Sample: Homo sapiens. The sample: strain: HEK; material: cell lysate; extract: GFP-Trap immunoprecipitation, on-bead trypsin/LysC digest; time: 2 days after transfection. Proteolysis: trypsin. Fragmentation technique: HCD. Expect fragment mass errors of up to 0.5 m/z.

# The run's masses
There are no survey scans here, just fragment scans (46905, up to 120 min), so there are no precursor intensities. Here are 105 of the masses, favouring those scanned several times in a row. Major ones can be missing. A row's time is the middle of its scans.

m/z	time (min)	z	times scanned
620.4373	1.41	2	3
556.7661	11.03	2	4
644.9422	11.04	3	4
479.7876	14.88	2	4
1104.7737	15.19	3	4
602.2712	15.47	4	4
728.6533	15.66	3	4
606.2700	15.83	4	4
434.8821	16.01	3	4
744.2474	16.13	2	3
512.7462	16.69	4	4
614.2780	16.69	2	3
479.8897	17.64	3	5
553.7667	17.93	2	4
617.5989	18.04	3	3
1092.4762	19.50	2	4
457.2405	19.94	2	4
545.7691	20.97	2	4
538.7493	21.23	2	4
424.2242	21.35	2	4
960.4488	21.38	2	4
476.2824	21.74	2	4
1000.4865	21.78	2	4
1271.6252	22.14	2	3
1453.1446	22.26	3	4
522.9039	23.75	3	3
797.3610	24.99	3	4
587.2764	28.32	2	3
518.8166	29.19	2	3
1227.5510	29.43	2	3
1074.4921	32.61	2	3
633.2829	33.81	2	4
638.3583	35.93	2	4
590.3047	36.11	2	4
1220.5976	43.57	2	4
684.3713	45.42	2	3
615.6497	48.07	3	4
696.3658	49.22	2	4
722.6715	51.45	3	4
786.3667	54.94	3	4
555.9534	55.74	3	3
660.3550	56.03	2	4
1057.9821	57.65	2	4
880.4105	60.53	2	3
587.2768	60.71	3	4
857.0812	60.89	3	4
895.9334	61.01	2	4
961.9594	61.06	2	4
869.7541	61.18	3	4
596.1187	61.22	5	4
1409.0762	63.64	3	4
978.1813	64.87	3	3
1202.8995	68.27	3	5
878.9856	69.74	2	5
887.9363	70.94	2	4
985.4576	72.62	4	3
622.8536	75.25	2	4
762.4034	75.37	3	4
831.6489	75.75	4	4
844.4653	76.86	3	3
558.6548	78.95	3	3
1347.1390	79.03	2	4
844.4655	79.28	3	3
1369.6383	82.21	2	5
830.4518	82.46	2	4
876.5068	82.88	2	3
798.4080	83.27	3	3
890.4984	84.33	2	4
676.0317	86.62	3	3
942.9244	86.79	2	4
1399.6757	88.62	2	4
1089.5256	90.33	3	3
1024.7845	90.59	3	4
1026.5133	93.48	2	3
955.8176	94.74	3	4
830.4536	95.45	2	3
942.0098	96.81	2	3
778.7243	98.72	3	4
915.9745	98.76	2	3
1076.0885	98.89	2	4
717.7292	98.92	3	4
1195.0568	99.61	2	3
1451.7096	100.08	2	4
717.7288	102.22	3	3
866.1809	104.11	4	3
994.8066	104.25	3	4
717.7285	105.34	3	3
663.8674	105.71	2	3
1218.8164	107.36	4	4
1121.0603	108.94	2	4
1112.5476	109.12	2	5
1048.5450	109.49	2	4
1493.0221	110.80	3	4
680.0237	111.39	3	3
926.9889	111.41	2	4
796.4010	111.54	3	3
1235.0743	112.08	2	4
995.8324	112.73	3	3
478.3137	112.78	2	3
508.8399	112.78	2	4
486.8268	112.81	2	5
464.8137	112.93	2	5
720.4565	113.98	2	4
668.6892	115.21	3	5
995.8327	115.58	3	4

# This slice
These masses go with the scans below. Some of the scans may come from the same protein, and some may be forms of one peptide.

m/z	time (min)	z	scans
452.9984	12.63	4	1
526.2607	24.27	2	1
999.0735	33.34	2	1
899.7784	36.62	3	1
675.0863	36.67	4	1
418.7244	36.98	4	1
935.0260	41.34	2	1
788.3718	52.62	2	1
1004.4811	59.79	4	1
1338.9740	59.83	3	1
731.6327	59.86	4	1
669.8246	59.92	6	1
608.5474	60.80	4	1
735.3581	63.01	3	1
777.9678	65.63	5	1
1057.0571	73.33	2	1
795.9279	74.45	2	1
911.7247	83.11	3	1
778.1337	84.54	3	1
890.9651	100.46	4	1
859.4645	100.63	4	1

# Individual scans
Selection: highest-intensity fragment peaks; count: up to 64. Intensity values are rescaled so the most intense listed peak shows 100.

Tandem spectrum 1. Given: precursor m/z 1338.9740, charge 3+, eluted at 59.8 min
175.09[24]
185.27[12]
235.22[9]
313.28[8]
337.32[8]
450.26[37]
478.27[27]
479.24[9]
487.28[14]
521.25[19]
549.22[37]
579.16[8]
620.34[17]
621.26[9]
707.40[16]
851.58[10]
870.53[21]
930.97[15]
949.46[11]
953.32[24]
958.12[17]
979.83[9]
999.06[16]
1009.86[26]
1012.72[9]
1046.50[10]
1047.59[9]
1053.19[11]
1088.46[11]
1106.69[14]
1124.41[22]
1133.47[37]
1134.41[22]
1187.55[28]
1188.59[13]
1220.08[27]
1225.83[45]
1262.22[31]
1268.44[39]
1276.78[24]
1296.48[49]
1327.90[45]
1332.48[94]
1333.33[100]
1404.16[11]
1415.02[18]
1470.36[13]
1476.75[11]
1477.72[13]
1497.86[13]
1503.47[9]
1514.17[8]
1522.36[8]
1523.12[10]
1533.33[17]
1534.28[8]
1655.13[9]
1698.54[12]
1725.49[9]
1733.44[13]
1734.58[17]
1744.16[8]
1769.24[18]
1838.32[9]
Fragment annotation: 450.26 is y3, 579.16 is y4, 870.53 is y6, 1187.55 is y9, 999.06 is y16^2, 1124.41 is y18^2, 1476.75 is y24^2, 1533.33 is y25^2, 1733.44 is y29^2, 1769.24 is y30^2, 478.27 is b4, 549.22 is b5, 620.34 is b6, 949.46 is b9, 1053.19 is b19^2, 1522.36 is b27^2, 1046.50 is y17-18^2, 313.28 is a3, 707.40 is y5 or b7, 953.32 is b17^2 or y7-18, 1332.48 is precursor-18^3, 479.24 is b4+i, 621.26 is b6+i
Peptide matches: {"VLQHAASNKLFEGENEHLSSMNNYLSETYQEFRK selected as M+1": 0.60, "VLQHAASNKLFEGEN(deam)EHLSSMNNYLSETYQEFRK": 0.10, "VLQHAASN(deam)KLFEGENEHLSSMNNYLSETYQEFRK": 0.10, "another sequence or form": 0.20}
Protein: Ras GTPase-activating-like protein IQGAP2 (IQGAP2, Q13576), if the peptide is right

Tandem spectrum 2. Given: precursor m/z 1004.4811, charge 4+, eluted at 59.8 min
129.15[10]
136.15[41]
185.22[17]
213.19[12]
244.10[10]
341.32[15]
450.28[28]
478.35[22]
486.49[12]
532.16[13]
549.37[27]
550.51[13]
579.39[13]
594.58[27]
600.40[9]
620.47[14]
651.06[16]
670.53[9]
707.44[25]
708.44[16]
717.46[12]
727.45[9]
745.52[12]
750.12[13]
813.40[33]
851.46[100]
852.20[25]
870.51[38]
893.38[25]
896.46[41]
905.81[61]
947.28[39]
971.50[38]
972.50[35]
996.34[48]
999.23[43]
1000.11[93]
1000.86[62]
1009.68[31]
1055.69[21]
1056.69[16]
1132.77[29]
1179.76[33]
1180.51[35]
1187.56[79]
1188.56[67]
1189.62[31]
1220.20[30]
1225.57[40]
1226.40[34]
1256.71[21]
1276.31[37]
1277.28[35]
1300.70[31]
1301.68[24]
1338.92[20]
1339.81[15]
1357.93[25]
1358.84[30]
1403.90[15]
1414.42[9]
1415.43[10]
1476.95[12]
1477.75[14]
Fragment annotation: 450.28 is y3, 579.39 is y4, 870.51 is y6, 971.50 is y7, 486.49 is y7^2, 1187.56 is y9, 594.58 is y9^2, 1300.70 is y10, 651.06 is y10^2, 999.23 is y16^2, 1055.69 is y17^2, 1338.92 is y22^2, 1476.95 is y24^2, 1132.77 is y28^3, 1225.57 is y31^3, 213.19 is b2, 341.32 is b3, 478.35 is b4, 549.37 is b5, 620.47 is b6, 670.53 is b12^2, 851.46 is b23^3, 905.81 is b24^3, 129.15 is y1-18, 185.22 is a2, 707.44 is y5 or b7, 1000.11 is precursor-18^4, 136.15 is Imm-Y, 550.51 is b5+i, 1301.68 is y10+i
Peptide matches: {"VLQHAASN(deam)KLFEGENEHLSSMNNYLSETYQEFRK": 0.40, "VLQHAASNKLFEGEN(deam)EHLSSMNNYLSETYQEFRK": 0.20, "VLQHAASNKLFEGENEHLSSMNNYLSETYQEFRK selected as M+1": 0.10, "VLQHAASNKLFEGENEHLSSMNN(deam)YLSETYQEFRK": 0.05, "another sequence or form": 0.25}
Protein: Ras GTPase-activating-like protein IQGAP2 (IQGAP2, Q13576), if the peptide is right

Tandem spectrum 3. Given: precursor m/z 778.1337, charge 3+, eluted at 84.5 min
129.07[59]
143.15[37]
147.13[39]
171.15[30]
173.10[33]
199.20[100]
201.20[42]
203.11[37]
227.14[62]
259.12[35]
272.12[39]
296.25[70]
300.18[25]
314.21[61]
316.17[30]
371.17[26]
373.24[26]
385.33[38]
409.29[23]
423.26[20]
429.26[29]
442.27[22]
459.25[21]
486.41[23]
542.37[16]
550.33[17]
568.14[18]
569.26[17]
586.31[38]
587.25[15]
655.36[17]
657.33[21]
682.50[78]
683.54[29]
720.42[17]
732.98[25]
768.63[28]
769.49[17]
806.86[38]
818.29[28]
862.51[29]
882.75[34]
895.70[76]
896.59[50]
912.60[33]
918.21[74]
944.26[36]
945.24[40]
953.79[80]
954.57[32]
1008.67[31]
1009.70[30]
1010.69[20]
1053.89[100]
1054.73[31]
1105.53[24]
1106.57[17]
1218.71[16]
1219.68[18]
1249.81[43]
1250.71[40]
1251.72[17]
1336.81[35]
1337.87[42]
Fragment annotation: 147.13 is y1, 373.24 is y3, 486.41 is y4, 682.50 is y6, 895.70 is y8, 1249.81 is y11, 1336.81 is y12, 732.98 is y13^2, 768.63 is y14^2, 818.29 is y15^2, 882.75 is y16^2, 918.21 is y17^2, 953.79 is y18^2, 1053.89 is y20^2, 227.14 is b2, 314.21 is b3, 542.37 is b11^2, 655.36 is b13^2, 129.07 is y1-18, 296.25 is b3-18, 409.29 is b4-18, 199.20 is a2, 683.54 is y6+i, 896.59 is y8+i, 1250.71 is y11+i
Peptide matches: {"ILSIAAEVAKSPEQNVPVILLK": 0.99}
Protein: IQ calmodulin-binding motif-containing protein 1 (IQCB1, Q15051)

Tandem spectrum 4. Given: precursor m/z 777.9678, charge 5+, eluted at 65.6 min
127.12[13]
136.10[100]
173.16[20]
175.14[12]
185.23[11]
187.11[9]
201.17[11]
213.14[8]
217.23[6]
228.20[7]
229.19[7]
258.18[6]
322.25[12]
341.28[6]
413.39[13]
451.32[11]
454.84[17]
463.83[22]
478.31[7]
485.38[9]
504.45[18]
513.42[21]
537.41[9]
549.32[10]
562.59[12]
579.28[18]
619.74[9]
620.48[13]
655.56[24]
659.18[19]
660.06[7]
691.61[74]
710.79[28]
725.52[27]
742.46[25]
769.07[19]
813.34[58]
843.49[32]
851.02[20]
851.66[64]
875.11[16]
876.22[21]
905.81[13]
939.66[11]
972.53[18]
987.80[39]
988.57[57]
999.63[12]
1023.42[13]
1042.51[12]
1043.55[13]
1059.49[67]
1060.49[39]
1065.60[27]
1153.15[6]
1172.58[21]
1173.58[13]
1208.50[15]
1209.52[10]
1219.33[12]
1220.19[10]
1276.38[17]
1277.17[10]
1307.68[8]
Fragment annotation: 175.14 is y1, 322.25 is y2, 451.32 is y3, 579.28 is y4, 742.46 is y5, 843.49 is y6, 972.53 is y7, 1059.49 is y8, 1172.58 is y9, 213.14 is b2, 341.28 is b3, 478.31 is b4, 549.32 is b5, 620.48 is b6, 1219.33 is b22^2, 813.34 is b22^3, 1276.38 is b23^2, 905.81 is b24^3, 217.23 is y3-18^2, 1042.51 is y8-17, 1153.15 is b21-18^2, 185.23 is a2, 136.10 is Imm-Y, 1060.49 is y8+i, 1173.58 is y9+i
Peptide matches: {"VLQHAASNKLFEGENEHLSSMNNYLSETYQEFR": 0.99}
Protein: Ras GTPase-activating-like protein IQGAP2 (IQGAP2, Q13576)

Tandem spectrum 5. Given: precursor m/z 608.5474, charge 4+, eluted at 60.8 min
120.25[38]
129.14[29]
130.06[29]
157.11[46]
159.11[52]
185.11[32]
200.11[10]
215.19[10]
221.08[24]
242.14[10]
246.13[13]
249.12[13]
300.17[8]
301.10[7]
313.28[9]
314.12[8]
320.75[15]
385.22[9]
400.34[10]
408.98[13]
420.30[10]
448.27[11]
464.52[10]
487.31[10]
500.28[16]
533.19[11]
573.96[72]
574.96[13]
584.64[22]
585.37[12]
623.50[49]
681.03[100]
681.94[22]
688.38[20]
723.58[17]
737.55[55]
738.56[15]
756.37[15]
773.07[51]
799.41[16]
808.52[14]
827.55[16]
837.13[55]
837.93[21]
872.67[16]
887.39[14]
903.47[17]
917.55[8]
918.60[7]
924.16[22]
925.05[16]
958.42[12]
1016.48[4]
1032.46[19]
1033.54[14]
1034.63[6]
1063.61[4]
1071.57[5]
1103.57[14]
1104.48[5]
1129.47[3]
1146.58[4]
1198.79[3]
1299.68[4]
Fragment annotation: 320.75 is y5^2, 385.22 is y6^2, 500.28 is y8^2, 1146.58 is y9, 573.96 is y9^2, 623.50 is y10^2, 681.03 is y11^2, 737.55 is y12^2, 773.07 is y13^2, 808.52 is y14^2, 837.13 is y15^2, 872.67 is y16^2, 924.16 is y17^2, 1016.48 is y19^2, 185.11 is b2, 313.28 is b3, 400.34 is b4, 585.37 is b6, 688.38 is b7, 887.39 is b10, 958.42 is b11, 157.11 is a2 or y1-18, 799.41 is b9-17 or y14-18^2, 120.25 is Imm-F
Peptide matches: {"ALQSGQCAGAALDVFTEEPPRDR": 0.90}
Protein: D-3-phosphoglycerate dehydrogenase (PHGDH, O43175)

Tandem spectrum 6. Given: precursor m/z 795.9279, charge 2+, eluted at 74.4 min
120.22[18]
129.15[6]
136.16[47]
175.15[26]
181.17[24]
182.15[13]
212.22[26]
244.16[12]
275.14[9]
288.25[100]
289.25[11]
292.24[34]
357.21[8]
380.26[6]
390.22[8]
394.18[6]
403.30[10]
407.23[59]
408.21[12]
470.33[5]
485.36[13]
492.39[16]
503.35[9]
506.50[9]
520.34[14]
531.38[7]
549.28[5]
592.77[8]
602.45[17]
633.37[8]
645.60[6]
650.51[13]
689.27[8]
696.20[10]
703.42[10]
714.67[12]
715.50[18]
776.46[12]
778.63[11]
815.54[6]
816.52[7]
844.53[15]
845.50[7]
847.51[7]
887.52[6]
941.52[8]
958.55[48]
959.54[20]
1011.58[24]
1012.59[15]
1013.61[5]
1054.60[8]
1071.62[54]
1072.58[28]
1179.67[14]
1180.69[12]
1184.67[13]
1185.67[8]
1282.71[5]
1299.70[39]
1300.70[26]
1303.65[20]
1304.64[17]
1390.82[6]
Fragment annotation: 175.15 is y1, 288.25 is y2, 403.30 is y3, 531.38 is y4, 602.45 is y5, 715.50 is y6, 844.53 is y7, 958.55 is y8, 1071.62 is y9, 1184.67 is y10, 592.77 is y10^2, 1299.70 is y11, 650.51 is y11^2, 714.67 is y12^2, 292.24 is b2, 407.23 is b3, 520.34 is b4, 633.37 is b5, 1303.65 is b11, 941.52 is y8-17, 1054.60 is y9-17, 1282.71 is y11-17, 275.14 is b2-17, 390.22 is b3-17, 503.35 is b4-17, 408.21 is b3+i, 845.50 is y7+i, 959.54 is y8+i, 1072.58 is y9+i, 1185.67 is y10+i, 1300.70 is y11+i, 1304.64 is b11+i
Peptide matches: {"YQDILNEIAKDIR": 0.99}
Protein: Ras GTPase-activating-like protein IQGAP2 (IQGAP2, Q13576)

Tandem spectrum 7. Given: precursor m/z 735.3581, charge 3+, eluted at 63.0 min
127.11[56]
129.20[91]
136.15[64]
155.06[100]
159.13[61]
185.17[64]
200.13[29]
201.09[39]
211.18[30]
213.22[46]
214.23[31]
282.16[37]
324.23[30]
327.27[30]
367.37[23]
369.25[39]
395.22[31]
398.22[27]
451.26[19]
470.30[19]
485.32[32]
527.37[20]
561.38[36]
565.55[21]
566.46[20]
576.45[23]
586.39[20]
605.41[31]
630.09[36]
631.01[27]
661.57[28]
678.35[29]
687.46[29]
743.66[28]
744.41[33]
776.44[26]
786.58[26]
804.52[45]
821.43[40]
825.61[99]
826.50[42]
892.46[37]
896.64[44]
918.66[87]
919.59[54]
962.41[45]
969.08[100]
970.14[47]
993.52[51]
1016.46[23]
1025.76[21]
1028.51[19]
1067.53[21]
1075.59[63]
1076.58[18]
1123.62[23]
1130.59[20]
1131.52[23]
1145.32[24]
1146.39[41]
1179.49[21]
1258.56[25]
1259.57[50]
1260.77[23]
Fragment annotation: 576.45 is y5, 324.23 is y6^2, 821.43 is y8, 892.46 is y9, 993.52 is y10, 1130.59 is y11, 1258.56 is y13, 630.09 is y13^2, 687.46 is y14^2, 825.61 is y16^2, 918.66 is y17^2, 969.08 is y18^2, 1025.76 is y19^2, 155.06 is b2, 369.25 is b4, 127.11 is a2, 527.37 is a5, 136.15 is Imm-Y, 159.13 is Imm-W
Peptide matches: {"GPLTWYLDGAHTASSAQACVR": 0.90}
Protein: Folylpolyglutamate synthase, mitochondrial (FPGS, Q05932)

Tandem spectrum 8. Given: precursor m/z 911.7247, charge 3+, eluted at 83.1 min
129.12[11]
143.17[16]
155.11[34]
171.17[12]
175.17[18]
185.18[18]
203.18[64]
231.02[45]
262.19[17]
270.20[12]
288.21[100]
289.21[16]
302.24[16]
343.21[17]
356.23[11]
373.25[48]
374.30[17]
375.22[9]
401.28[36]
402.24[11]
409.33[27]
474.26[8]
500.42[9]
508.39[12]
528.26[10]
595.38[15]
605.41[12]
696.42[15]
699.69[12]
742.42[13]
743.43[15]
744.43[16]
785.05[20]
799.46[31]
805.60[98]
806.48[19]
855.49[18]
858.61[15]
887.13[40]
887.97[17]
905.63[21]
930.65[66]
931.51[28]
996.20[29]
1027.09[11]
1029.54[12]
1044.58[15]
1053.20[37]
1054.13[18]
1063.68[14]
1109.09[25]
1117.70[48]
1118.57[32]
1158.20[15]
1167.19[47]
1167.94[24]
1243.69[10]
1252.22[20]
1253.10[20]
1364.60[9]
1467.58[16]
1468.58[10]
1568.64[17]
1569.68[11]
Fragment annotation: 175.17 is y1, 262.19 is y2, 409.33 is y3, 508.39 is y4, 595.38 is y5, 696.42 is y6, 799.46 is y7, 1029.54 is y9, 996.20 is y18^2, 1053.20 is y19^2, 1117.70 is y20^2, 1167.19 is y21^2, 1252.22 is y23^2, 288.21 is b3, 401.28 is b4, 500.42 is b5, 743.43 is b7, 1158.20 is y21-18^2, 270.20 is b3-18, 203.18 is a2, 373.25 is a4, 402.24 is b4+i
Peptide matches: {"VMGIVENM[+15.9949]S[-18.0106]GFTCPHCTECTSVFSR": 0.20, "VMGIVE[-18.0106]NM[+15.9949]SGFTCPHCTECTSVFSR": 0.15, "another sequence or form": 0.65}
The fragments leave the site open.
Protein: Cytosolic Fe-S cluster assembly factor NUBP2 (NUBP2, Q9Y5Y2), if the peptide is right

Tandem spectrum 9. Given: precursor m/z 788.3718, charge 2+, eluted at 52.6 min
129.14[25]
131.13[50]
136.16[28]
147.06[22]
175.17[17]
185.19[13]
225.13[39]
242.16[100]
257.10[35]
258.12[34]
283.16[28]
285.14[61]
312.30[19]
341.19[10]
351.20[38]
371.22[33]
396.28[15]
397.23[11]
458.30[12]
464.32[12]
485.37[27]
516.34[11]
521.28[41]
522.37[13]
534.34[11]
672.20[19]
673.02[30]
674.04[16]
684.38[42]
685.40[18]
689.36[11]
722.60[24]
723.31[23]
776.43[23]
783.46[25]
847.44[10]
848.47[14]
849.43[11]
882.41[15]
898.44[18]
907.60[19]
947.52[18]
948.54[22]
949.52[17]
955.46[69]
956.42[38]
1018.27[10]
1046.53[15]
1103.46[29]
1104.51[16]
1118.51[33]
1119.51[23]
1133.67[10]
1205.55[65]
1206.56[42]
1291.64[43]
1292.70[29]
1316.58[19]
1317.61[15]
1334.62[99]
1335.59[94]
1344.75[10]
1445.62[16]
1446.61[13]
Fragment annotation: 147.06 is y1, 351.20 is y3, 464.32 is y4, 521.28 is y5, 684.38 is y6, 783.46 is y7, 898.44 is y8, 955.46 is y9, 1118.51 is y10, 1205.55 is y11, 1334.62 is y12, 242.16 is b2, 371.22 is b3, 458.30 is b4, 129.14 is y1-18, 1316.58 is y12-18, 1445.62 is y13-17, 225.13 is b2-17, 136.16 is Imm-Y, 522.37 is y5+i, 685.40 is y6+i, 956.42 is y9+i, 1119.51 is y10+i, 1206.56 is y11+i, 1335.59 is y12+i, 1446.61 is y13-17+i
Peptide matches: {"IQESYGDVYGICTK": 0.90}
Protein: Plasma membrane calcium-transporting ATPase 1 (ATP2B1, P20020)

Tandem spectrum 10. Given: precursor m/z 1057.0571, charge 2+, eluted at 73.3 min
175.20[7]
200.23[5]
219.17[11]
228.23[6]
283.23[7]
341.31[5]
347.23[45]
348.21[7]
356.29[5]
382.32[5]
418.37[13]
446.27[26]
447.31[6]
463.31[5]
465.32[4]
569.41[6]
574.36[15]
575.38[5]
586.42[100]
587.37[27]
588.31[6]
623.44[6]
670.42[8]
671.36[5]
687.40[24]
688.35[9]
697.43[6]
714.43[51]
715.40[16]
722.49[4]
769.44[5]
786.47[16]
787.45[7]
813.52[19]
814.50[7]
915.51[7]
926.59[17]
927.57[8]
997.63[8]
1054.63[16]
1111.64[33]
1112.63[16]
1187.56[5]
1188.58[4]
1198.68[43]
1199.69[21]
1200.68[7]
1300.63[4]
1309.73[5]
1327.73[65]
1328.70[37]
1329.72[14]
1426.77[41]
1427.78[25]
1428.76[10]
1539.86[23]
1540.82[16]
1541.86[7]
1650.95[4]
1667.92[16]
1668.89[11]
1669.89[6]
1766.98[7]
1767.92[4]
Fragment annotation: nothing assigned
Peptide matches: no confident match

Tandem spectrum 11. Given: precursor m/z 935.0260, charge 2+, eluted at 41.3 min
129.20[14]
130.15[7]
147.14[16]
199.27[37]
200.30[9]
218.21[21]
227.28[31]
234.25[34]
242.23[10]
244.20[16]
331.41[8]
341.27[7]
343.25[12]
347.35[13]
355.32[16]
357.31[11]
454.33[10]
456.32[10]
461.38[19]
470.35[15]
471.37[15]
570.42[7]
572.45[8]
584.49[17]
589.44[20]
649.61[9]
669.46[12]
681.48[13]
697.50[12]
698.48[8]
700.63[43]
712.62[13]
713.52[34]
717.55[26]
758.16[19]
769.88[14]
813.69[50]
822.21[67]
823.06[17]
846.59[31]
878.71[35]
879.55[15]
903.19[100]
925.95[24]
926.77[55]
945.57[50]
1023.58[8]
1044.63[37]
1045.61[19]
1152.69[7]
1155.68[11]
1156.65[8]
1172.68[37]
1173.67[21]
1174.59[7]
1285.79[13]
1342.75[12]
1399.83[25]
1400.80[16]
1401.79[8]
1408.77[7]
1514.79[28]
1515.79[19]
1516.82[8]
Fragment annotation: 147.14 is y1, 234.25 is y2, 347.35 is y3, 461.38 is y4, 589.44 is y5, 717.55 is y6, 846.59 is y7, 945.57 is y8, 1044.63 is y9, 1172.68 is y10, 1285.79 is y11, 1342.75 is y12, 1399.83 is y13, 700.63 is y13^2, 1514.79 is y14, 758.16 is y14^2, 822.21 is y15^2, 878.71 is y16^2, 227.28 is b2, 355.32 is b3, 470.35 is b4, 584.49 is b6, 697.50 is b7, 1023.58 is b10, 1152.69 is b11, 1408.77 is b13, 129.20 is y1-18, 572.45 is y5-17, 1155.68 is y10-17, 199.27 is a2, 669.46 is a7, 925.95 is precursor-18^2, 1045.61 is y9+i, 1156.65 is y10-17+i, 1173.67 is y10+i, 1400.80 is y13+i, 1515.79 is y14+i
Peptide matches: {"ILQDGGLQVVEKQNLSK": 0.99}
Protein: D-3-phosphoglycerate dehydrogenase (PHGDH, O43175)

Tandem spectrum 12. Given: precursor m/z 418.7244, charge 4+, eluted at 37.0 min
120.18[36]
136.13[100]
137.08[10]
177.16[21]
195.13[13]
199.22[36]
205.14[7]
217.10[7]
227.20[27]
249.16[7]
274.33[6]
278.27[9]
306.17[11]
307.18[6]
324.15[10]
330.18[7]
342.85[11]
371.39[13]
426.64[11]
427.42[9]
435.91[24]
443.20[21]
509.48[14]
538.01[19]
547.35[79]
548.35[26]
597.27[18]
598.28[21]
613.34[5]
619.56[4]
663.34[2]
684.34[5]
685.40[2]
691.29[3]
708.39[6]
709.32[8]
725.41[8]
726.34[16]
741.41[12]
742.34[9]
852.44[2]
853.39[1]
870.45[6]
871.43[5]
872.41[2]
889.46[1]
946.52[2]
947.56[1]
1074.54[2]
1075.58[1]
Fragment annotation: 598.28 is y4, 889.46 is y7, 870.45 is b8, 435.91 is b8^2, 509.48 is b9^2, 1074.54 is b10, 538.01 is b10^2, 619.56 is b11^2, 426.64 is b8-18^2, 120.18 is Imm-F, 136.13 is Imm-Y, 1075.58 is b10+i
Peptide matches: {"(ac)-KTSDLVPSFGYFIR": 0.30, "another sequence or form": 0.70}
Protein: Isoform 1 of Centrosomal protein of 192 kDa (CEP192, Q8TEP8-1), if the peptide is right

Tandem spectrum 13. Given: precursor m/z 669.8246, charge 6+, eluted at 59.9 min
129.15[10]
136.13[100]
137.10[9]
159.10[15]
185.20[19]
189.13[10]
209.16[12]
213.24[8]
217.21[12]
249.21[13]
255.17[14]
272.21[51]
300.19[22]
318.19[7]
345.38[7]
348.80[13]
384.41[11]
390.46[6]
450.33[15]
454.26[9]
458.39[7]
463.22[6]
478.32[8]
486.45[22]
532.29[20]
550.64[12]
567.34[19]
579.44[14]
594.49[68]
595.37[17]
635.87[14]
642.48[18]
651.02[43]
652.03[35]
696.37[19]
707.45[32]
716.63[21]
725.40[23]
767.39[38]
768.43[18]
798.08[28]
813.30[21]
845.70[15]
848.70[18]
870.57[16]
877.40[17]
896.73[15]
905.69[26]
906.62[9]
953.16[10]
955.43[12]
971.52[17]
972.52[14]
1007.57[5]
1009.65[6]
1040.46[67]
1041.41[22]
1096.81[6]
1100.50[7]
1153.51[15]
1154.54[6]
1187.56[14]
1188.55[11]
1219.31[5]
Compared with scan 4, the neutral mass is about 128.10 Da heavier. Recurring here: scan 4's b2, b4, b22^2, b22^3 and b24^3. Moved by the same mass: scan 4's y2 to 450.33 (y3 here), y3 to 579.44 (y4 here), y5 to 870.57 (y6 here), y6 to 971.52 (y7 here), y7 to 1100.50 (y8 here).
Fragment annotation: 450.33 is y3, 579.44 is y4, 870.57 is y6, 971.52 is y7, 486.45 is y7^2, 1100.50 is y8, 1187.56 is y9, 594.49 is y9^2, 651.02 is y10^2, 213.24 is b2, 478.32 is b4, 953.16 is b17^2, 635.87 is b17^3, 1009.65 is b18^2, 1096.81 is b20^2, 1219.31 is b22^2, 813.30 is b22^3, 905.69 is b24^3, 129.15 is y1-18, 185.20 is a2, 532.29 is b5-17 or b10^2, 707.45 is y5 or b7, 136.13 is Imm-Y
Peptide matches: {"VLQHAASNKLFEGENEHLSSMNNYLSETYQEFRK": 0.99}
Protein: Ras GTPase-activating-like protein IQGAP2 (IQGAP2, Q13576)

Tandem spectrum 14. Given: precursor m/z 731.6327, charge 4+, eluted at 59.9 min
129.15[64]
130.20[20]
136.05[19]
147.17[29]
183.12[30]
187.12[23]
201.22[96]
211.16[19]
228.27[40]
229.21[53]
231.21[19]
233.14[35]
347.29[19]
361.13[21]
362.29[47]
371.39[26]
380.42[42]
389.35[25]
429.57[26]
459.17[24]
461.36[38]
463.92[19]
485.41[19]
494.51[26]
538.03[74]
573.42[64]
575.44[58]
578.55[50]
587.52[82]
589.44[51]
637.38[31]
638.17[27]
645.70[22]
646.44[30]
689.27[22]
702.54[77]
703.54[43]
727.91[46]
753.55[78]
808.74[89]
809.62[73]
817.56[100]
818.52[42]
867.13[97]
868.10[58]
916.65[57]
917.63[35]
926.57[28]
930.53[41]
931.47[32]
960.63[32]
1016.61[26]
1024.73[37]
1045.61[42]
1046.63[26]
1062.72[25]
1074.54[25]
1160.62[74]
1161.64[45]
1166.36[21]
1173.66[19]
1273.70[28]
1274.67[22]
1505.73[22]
Fragment annotation: 147.17 is y1, 362.29 is y3, 461.36 is y4, 231.21 is y4^2, 589.44 is y5, 702.54 is y6, 916.65 is y8, 459.17 is y8^2, 1045.61 is y9, 1160.62 is y10, 637.38 is y11^2, 1505.73 is y13, 753.55 is y13^2, 817.56 is y14^2, 867.13 is y15^2, 578.55 is y15^3, 1024.73 is y18^2, 1166.36 is y21^2, 229.21 is b2, 389.35 is b7^2, 129.15 is y1-18, 211.16 is b2-18, 575.44 is b5-18, 494.51 is b9-18^2, 1173.66 is b11-18, 201.22 is a2, 1074.54 is b10-18 or y19^2, 1273.70 is y11 or b12-17, 703.54 is y6+i, 917.63 is y8+i, 1046.63 is y9+i, 1161.64 is y10+i
Peptide matches: {"EVVKHPSVESVVQCEIDEDVIQVSKK": 0.90}
Protein: Spermidine synthase (SRM, P19623)

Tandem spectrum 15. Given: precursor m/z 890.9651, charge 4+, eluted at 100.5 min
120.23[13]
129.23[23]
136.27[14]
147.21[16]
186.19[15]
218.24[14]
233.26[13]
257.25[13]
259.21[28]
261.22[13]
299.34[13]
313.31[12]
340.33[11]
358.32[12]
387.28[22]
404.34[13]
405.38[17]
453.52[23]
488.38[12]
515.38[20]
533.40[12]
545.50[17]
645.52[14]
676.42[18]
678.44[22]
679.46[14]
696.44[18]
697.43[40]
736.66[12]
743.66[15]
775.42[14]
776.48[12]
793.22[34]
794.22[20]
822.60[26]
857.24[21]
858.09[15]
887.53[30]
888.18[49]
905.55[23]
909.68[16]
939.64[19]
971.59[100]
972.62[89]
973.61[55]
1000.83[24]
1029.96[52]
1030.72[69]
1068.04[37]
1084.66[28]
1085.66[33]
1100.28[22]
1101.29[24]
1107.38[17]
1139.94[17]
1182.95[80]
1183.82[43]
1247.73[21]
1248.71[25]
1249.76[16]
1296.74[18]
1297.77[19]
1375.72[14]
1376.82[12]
Fragment annotation: nothing assigned
Peptide matches: unassigned

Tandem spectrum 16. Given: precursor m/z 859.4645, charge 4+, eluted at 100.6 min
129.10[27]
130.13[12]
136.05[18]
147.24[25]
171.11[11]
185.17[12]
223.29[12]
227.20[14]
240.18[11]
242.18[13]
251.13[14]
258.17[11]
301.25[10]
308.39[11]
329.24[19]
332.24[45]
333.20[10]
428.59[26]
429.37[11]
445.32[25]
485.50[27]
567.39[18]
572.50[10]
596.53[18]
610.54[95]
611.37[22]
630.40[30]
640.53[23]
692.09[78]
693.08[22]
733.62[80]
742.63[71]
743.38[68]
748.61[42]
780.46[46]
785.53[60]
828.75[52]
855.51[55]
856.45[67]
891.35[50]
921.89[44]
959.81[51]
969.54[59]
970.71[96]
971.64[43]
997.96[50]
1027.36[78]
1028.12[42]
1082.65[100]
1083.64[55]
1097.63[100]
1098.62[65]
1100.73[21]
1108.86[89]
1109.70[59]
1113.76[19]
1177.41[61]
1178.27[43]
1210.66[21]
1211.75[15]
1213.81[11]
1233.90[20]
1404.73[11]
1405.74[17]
Fragment annotation: 147.24 is y1, 332.24 is y3, 445.32 is y4, 223.29 is y4^2, 1097.63 is y11, 1210.66 is y12, 1404.73 is y14, 970.71 is y19^2, 1027.36 is y20^2, 1108.86 is y21^2, 1177.41 is y22^2, 1233.90 is y23^2, 329.24 is b3, 630.40 is b5, 969.54 is b8, 485.50 is b8^2, 1082.65 is b9, 610.54 is b10^2, 692.09 is b11^2, 748.61 is b12^2, 891.35 is b15^2, 959.81 is b16^2, 780.46 is b20^3, 301.25 is a3, 129.10 is a1 or y1-18, 258.17 is y2-17 or b4^2, 742.63 is b19^3 or y7, 856.45 is b7 or y8, 136.05 is Imm-Y, 1083.64 is b9+i, 1098.62 is y11+i, 1211.75 is y12+i
Peptide matches: {"RGDWDILILHYLGLDHIGHISGPNSPLIGQK": 0.98}
Protein: GPI ethanolamine phosphate transferase 2, catalytic subunit (PIGG, Q5H8A4)

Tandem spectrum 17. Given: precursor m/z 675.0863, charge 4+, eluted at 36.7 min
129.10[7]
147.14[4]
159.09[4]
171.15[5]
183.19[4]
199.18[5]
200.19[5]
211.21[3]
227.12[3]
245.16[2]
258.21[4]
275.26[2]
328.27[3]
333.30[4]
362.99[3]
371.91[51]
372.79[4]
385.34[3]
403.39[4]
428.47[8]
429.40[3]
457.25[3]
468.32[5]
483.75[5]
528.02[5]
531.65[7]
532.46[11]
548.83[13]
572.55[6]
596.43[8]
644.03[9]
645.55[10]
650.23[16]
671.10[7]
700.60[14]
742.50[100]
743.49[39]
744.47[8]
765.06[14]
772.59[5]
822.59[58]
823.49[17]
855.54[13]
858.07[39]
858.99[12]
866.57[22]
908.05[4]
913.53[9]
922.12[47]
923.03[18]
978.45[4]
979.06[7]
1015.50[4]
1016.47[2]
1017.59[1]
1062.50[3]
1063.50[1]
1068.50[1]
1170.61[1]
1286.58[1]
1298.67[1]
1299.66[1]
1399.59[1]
Fragment annotation: 147.14 is y1, 275.26 is y2, 403.39 is y3, 532.46 is y4, 645.55 is y5, 742.50 is y6, 371.91 is y6^2, 855.54 is y7, 428.47 is y7^2, 528.02 is y9^2, 1298.67 is y11, 650.23 is y11^2, 866.57 is y22^3, 199.18 is b2, 328.27 is b3, 457.25 is b4, 1068.50 is b9, 1286.58 is b11, 644.03 is b11^2, 1399.59 is b12, 700.60 is b12^2, 765.06 is b13^2, 822.59 is b14^2, 548.83 is b14^3, 858.07 is b15^2, 922.12 is b16^2, 978.45 is b17^2, 385.34 is y3-18, 171.15 is a2, 743.49 is y6+i, 1299.66 is y11+i
Peptide matches: {"TPEEMKHSQSMIEDAQLPLEQKK": 0.99}
Protein: Ras GTPase-activating-like protein IQGAP2 (IQGAP2, Q13576)

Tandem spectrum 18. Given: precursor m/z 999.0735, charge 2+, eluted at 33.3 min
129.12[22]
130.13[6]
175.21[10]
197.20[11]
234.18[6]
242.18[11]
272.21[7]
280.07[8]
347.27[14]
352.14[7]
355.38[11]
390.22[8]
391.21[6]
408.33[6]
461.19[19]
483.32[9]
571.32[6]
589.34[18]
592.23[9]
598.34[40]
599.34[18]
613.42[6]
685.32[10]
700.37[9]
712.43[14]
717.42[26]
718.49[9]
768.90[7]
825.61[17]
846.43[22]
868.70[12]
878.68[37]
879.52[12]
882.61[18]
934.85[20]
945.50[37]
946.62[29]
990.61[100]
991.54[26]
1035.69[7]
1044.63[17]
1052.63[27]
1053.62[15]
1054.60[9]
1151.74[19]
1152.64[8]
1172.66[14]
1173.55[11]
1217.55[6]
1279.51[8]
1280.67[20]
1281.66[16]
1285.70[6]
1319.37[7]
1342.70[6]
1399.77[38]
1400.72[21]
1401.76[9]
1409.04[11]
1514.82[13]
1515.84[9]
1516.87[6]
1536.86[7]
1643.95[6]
Relative to scan 11, the neutral mass is about 128.10 Da heavier. The peaks in common include scan 11's y8, y9, y10, y11, y12, y13, y14 and y16^2. Shifted by that mass: that scan's b2 to 355.38 (b3 here), b3 to 483.32 (b4 here), b4 to 598.34 (b5 here), b6 to 712.43 (b7 here), b7 to 825.61 (b8 here).
Fragment annotation: 234.18 is y2, 347.27 is y3, 461.19 is y4, 589.34 is y5, 717.42 is y6, 846.43 is y7, 945.50 is y8, 1044.63 is y9, 1172.66 is y10, 1285.70 is y11, 1342.70 is y12, 1399.77 is y13, 1514.82 is y14, 878.68 is y16^2, 242.18 is b2, 355.38 is b3, 483.32 is b4, 598.34 is b5, 712.43 is b7, 825.61 is b8, 1052.63 is b10, 1151.74 is b11, 1280.67 is b12, 1536.86 is b14, 768.90 is b14^2, 882.61 is b16^2, 129.12 is y1-18, 571.32 is y5-18, 1035.69 is b10-17, 700.37 is y6-17 or y13^2, 599.34 is b5+i, 718.49 is y6+i, 1053.62 is b10+i, 1152.64 is b11+i, 1173.55 is y10+i, 1281.66 is b12+i, 1400.72 is y13+i, 1515.84 is y14+i
Peptide matches: {"KILQDGGLQVVEKQNLSK": 0.99}
Protein: D-3-phosphoglycerate dehydrogenase (PHGDH, O43175)

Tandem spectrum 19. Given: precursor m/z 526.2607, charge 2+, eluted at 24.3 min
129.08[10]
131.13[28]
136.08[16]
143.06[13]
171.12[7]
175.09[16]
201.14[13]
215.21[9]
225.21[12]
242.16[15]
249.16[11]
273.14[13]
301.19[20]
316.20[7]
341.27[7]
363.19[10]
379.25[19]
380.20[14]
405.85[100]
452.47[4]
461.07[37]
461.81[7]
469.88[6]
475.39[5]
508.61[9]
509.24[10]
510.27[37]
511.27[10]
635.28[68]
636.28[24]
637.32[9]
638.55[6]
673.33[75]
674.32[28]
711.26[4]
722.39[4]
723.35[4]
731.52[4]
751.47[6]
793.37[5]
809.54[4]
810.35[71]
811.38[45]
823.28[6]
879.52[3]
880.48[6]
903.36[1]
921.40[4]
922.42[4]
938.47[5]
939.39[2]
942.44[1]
Fragment annotation: 175.09 is y1, 363.19 is y3, 510.27 is y4, 673.33 is y5, 810.35 is y6, 405.85 is y6^2, 938.47 is y7, 469.88 is y7^2, 242.16 is b2, 379.25 is b3, 215.21 is y2-17, 793.37 is y6-17, 921.40 is y7-17, 225.21 is b2-17, 136.08 is Imm-Y, 511.27 is y4+i, 674.32 is y5+i, 811.38 is y6+i, 939.39 is y7+i
Peptide matches: {"LQHYFMGR": 0.99}
Protein: IQ calmodulin-binding motif-containing protein 1 (IQCB1, Q15051)

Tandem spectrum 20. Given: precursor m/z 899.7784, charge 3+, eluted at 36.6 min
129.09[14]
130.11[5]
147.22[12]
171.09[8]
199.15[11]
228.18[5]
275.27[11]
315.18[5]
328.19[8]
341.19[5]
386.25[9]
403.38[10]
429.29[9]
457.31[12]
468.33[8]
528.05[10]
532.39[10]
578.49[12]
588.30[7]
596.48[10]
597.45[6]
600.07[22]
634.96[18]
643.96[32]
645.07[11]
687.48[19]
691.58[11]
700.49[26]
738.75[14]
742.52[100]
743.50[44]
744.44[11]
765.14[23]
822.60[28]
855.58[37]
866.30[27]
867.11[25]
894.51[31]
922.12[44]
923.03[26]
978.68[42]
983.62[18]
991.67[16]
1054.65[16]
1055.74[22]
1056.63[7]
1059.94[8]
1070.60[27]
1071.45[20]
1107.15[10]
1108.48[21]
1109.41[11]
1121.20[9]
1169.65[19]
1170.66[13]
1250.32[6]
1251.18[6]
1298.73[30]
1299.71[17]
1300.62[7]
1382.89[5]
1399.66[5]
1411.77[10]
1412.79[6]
The same neutral mass as scan 17, in a different charge state and at about the same time. Shared peaks include that scan's y2, y3, y4, y6, y7, y9^2, y11 and y22^3.
Fragment annotation: 147.22 is y1, 275.27 is y2, 403.38 is y3, 532.39 is y4, 742.52 is y6, 855.58 is y7, 983.62 is y8, 1054.65 is y9, 528.05 is y9^2, 1169.65 is y10, 1298.73 is y11, 1411.77 is y12, 991.67 is y17^2, 1055.74 is y18^2, 1121.20 is y19^2, 1250.32 is y21^2, 866.30 is y22^3, 199.15 is b2, 328.19 is b3, 457.31 is b4, 588.30 is b5, 578.49 is b10^2, 643.96 is b11^2, 1399.66 is b12, 700.49 is b12^2, 765.14 is b13^2, 822.60 is b14^2, 922.12 is b16^2, 978.68 is b17^2, 129.09 is y1-18, 386.25 is y3-17, 634.96 is b11-18^2, 691.58 is b12-18^2, 171.09 is a2, 743.50 is y6+i, 1170.66 is y10+i, 1299.71 is y11+i, 1412.79 is y12+i
Peptide matches: {"TPEEMKHSQSMIEDAQLPLEQKK": 0.99}
Protein: Ras GTPase-activating-like protein IQGAP2 (IQGAP2, Q13576)

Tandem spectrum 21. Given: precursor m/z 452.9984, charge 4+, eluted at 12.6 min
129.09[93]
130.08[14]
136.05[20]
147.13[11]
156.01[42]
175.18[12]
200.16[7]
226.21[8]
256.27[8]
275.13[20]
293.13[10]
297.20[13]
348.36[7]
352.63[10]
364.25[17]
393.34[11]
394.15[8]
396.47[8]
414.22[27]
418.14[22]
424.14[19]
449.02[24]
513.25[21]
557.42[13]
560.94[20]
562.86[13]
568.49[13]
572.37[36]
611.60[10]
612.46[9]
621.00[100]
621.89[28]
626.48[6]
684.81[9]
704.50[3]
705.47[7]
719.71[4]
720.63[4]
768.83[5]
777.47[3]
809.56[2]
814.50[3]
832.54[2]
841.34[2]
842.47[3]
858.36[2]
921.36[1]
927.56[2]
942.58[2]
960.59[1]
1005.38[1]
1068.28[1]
Fragment annotation: 147.13 is y1, 293.13 is y5^2, 927.56 is y8, 572.37 is y10^2, 621.00 is y11^2, 414.22 is y11^3, 684.81 is y12^2, 720.63 is y13^2, 768.83 is y14^2, 513.25 is y14^3, 841.34 is y16^2, 705.47 is b14^2, 129.09 is y1-18, 226.21 is y2-18, 256.27 is b3-17, 424.14 is b5-17
Peptide matches: {"KGSPAKPSEGRENARPK": 0.99}
Protein: Isoform 2 of NADH dehydrogenase [ubiquinone] flavoprotein 3, mitochondrial (NDUFV3, P56181-2)

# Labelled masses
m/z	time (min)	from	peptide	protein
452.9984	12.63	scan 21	KGSPAKPSEGRENARPK	NDUFV3
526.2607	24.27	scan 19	LQHYFMGR	IQCB1
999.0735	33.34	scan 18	KILQDGGLQVVEKQNLSK	PHGDH
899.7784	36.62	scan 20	TPEEMKHSQSMIEDAQLPLEQKK	IQGAP2
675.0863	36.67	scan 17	TPEEMKHSQSMIEDAQLPLEQKK	IQGAP2
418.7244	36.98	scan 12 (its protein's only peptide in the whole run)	(ac)-KTSDLVPSFGYFIR (only a guess)	CEP192, if the peptide is right (rests on one peptide)
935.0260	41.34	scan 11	ILQDGGLQVVEKQNLSK	PHGDH
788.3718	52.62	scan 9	IQESYGDVYGICTK	ATP2B1
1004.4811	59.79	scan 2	VLQHAASN(deam)KLFEGENEHLSSMNNYLSETYQEFRK (only a guess)	IQGAP2, if the peptide is right
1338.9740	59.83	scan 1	VLQHAASNKLFEGENEHLSSMNNYLSETYQEFRK selected as M+1 (uncertain)	IQGAP2, if the peptide is right
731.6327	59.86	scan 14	EVVKHPSVESVVQCEIDEDVIQVSKK	SRM
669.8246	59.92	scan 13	VLQHAASNKLFEGENEHLSSMNNYLSETYQEFRK	IQGAP2
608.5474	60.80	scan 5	ALQSGQCAGAALDVFTEEPPRDR	PHGDH
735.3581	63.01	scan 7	GPLTWYLDGAHTASSAQACVR	FPGS
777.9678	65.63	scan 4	VLQHAASNKLFEGENEHLSSMNNYLSETYQEFR	IQGAP2
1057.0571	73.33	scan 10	not assigned	-
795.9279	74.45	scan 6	YQDILNEIAKDIR	IQGAP2
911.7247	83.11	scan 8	VMGIVENM[+15.9949]S[-18.0106]GFTCPHCTECTSVFSR (only a guess)	NUBP2, if the peptide is right
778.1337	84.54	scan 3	ILSIAAEVAKSPEQNVPVILLK	IQCB1
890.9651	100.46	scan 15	not assigned	-
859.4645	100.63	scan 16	RGDWDILILHYLGLDHIGHISGPNSPLIGQK	PIGG

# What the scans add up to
- Scans 3 and 19: 2 peptides of IQ calmodulin-binding motif-containing protein 1 (IQCB1, Q15051). These scans cover residues 10-31 and 490-497 of its 598 residues.
- Scans 4, 6, 13, 17 and 20: 4 peptides of Ras GTPase-activating-like protein IQGAP2 (IQGAP2, Q13576). These scans cover residues 1144-1177, 1349-1371 and 1393-1405 of its 1575 residues. Scans 1 and 2 may belong here too.
- Scans 5, 11 and 18: 3 peptides of D-3-phosphoglycerate dehydrogenase (PHGDH, O43175). These scans cover residues 21-38 and 248-270 of its 533 residues.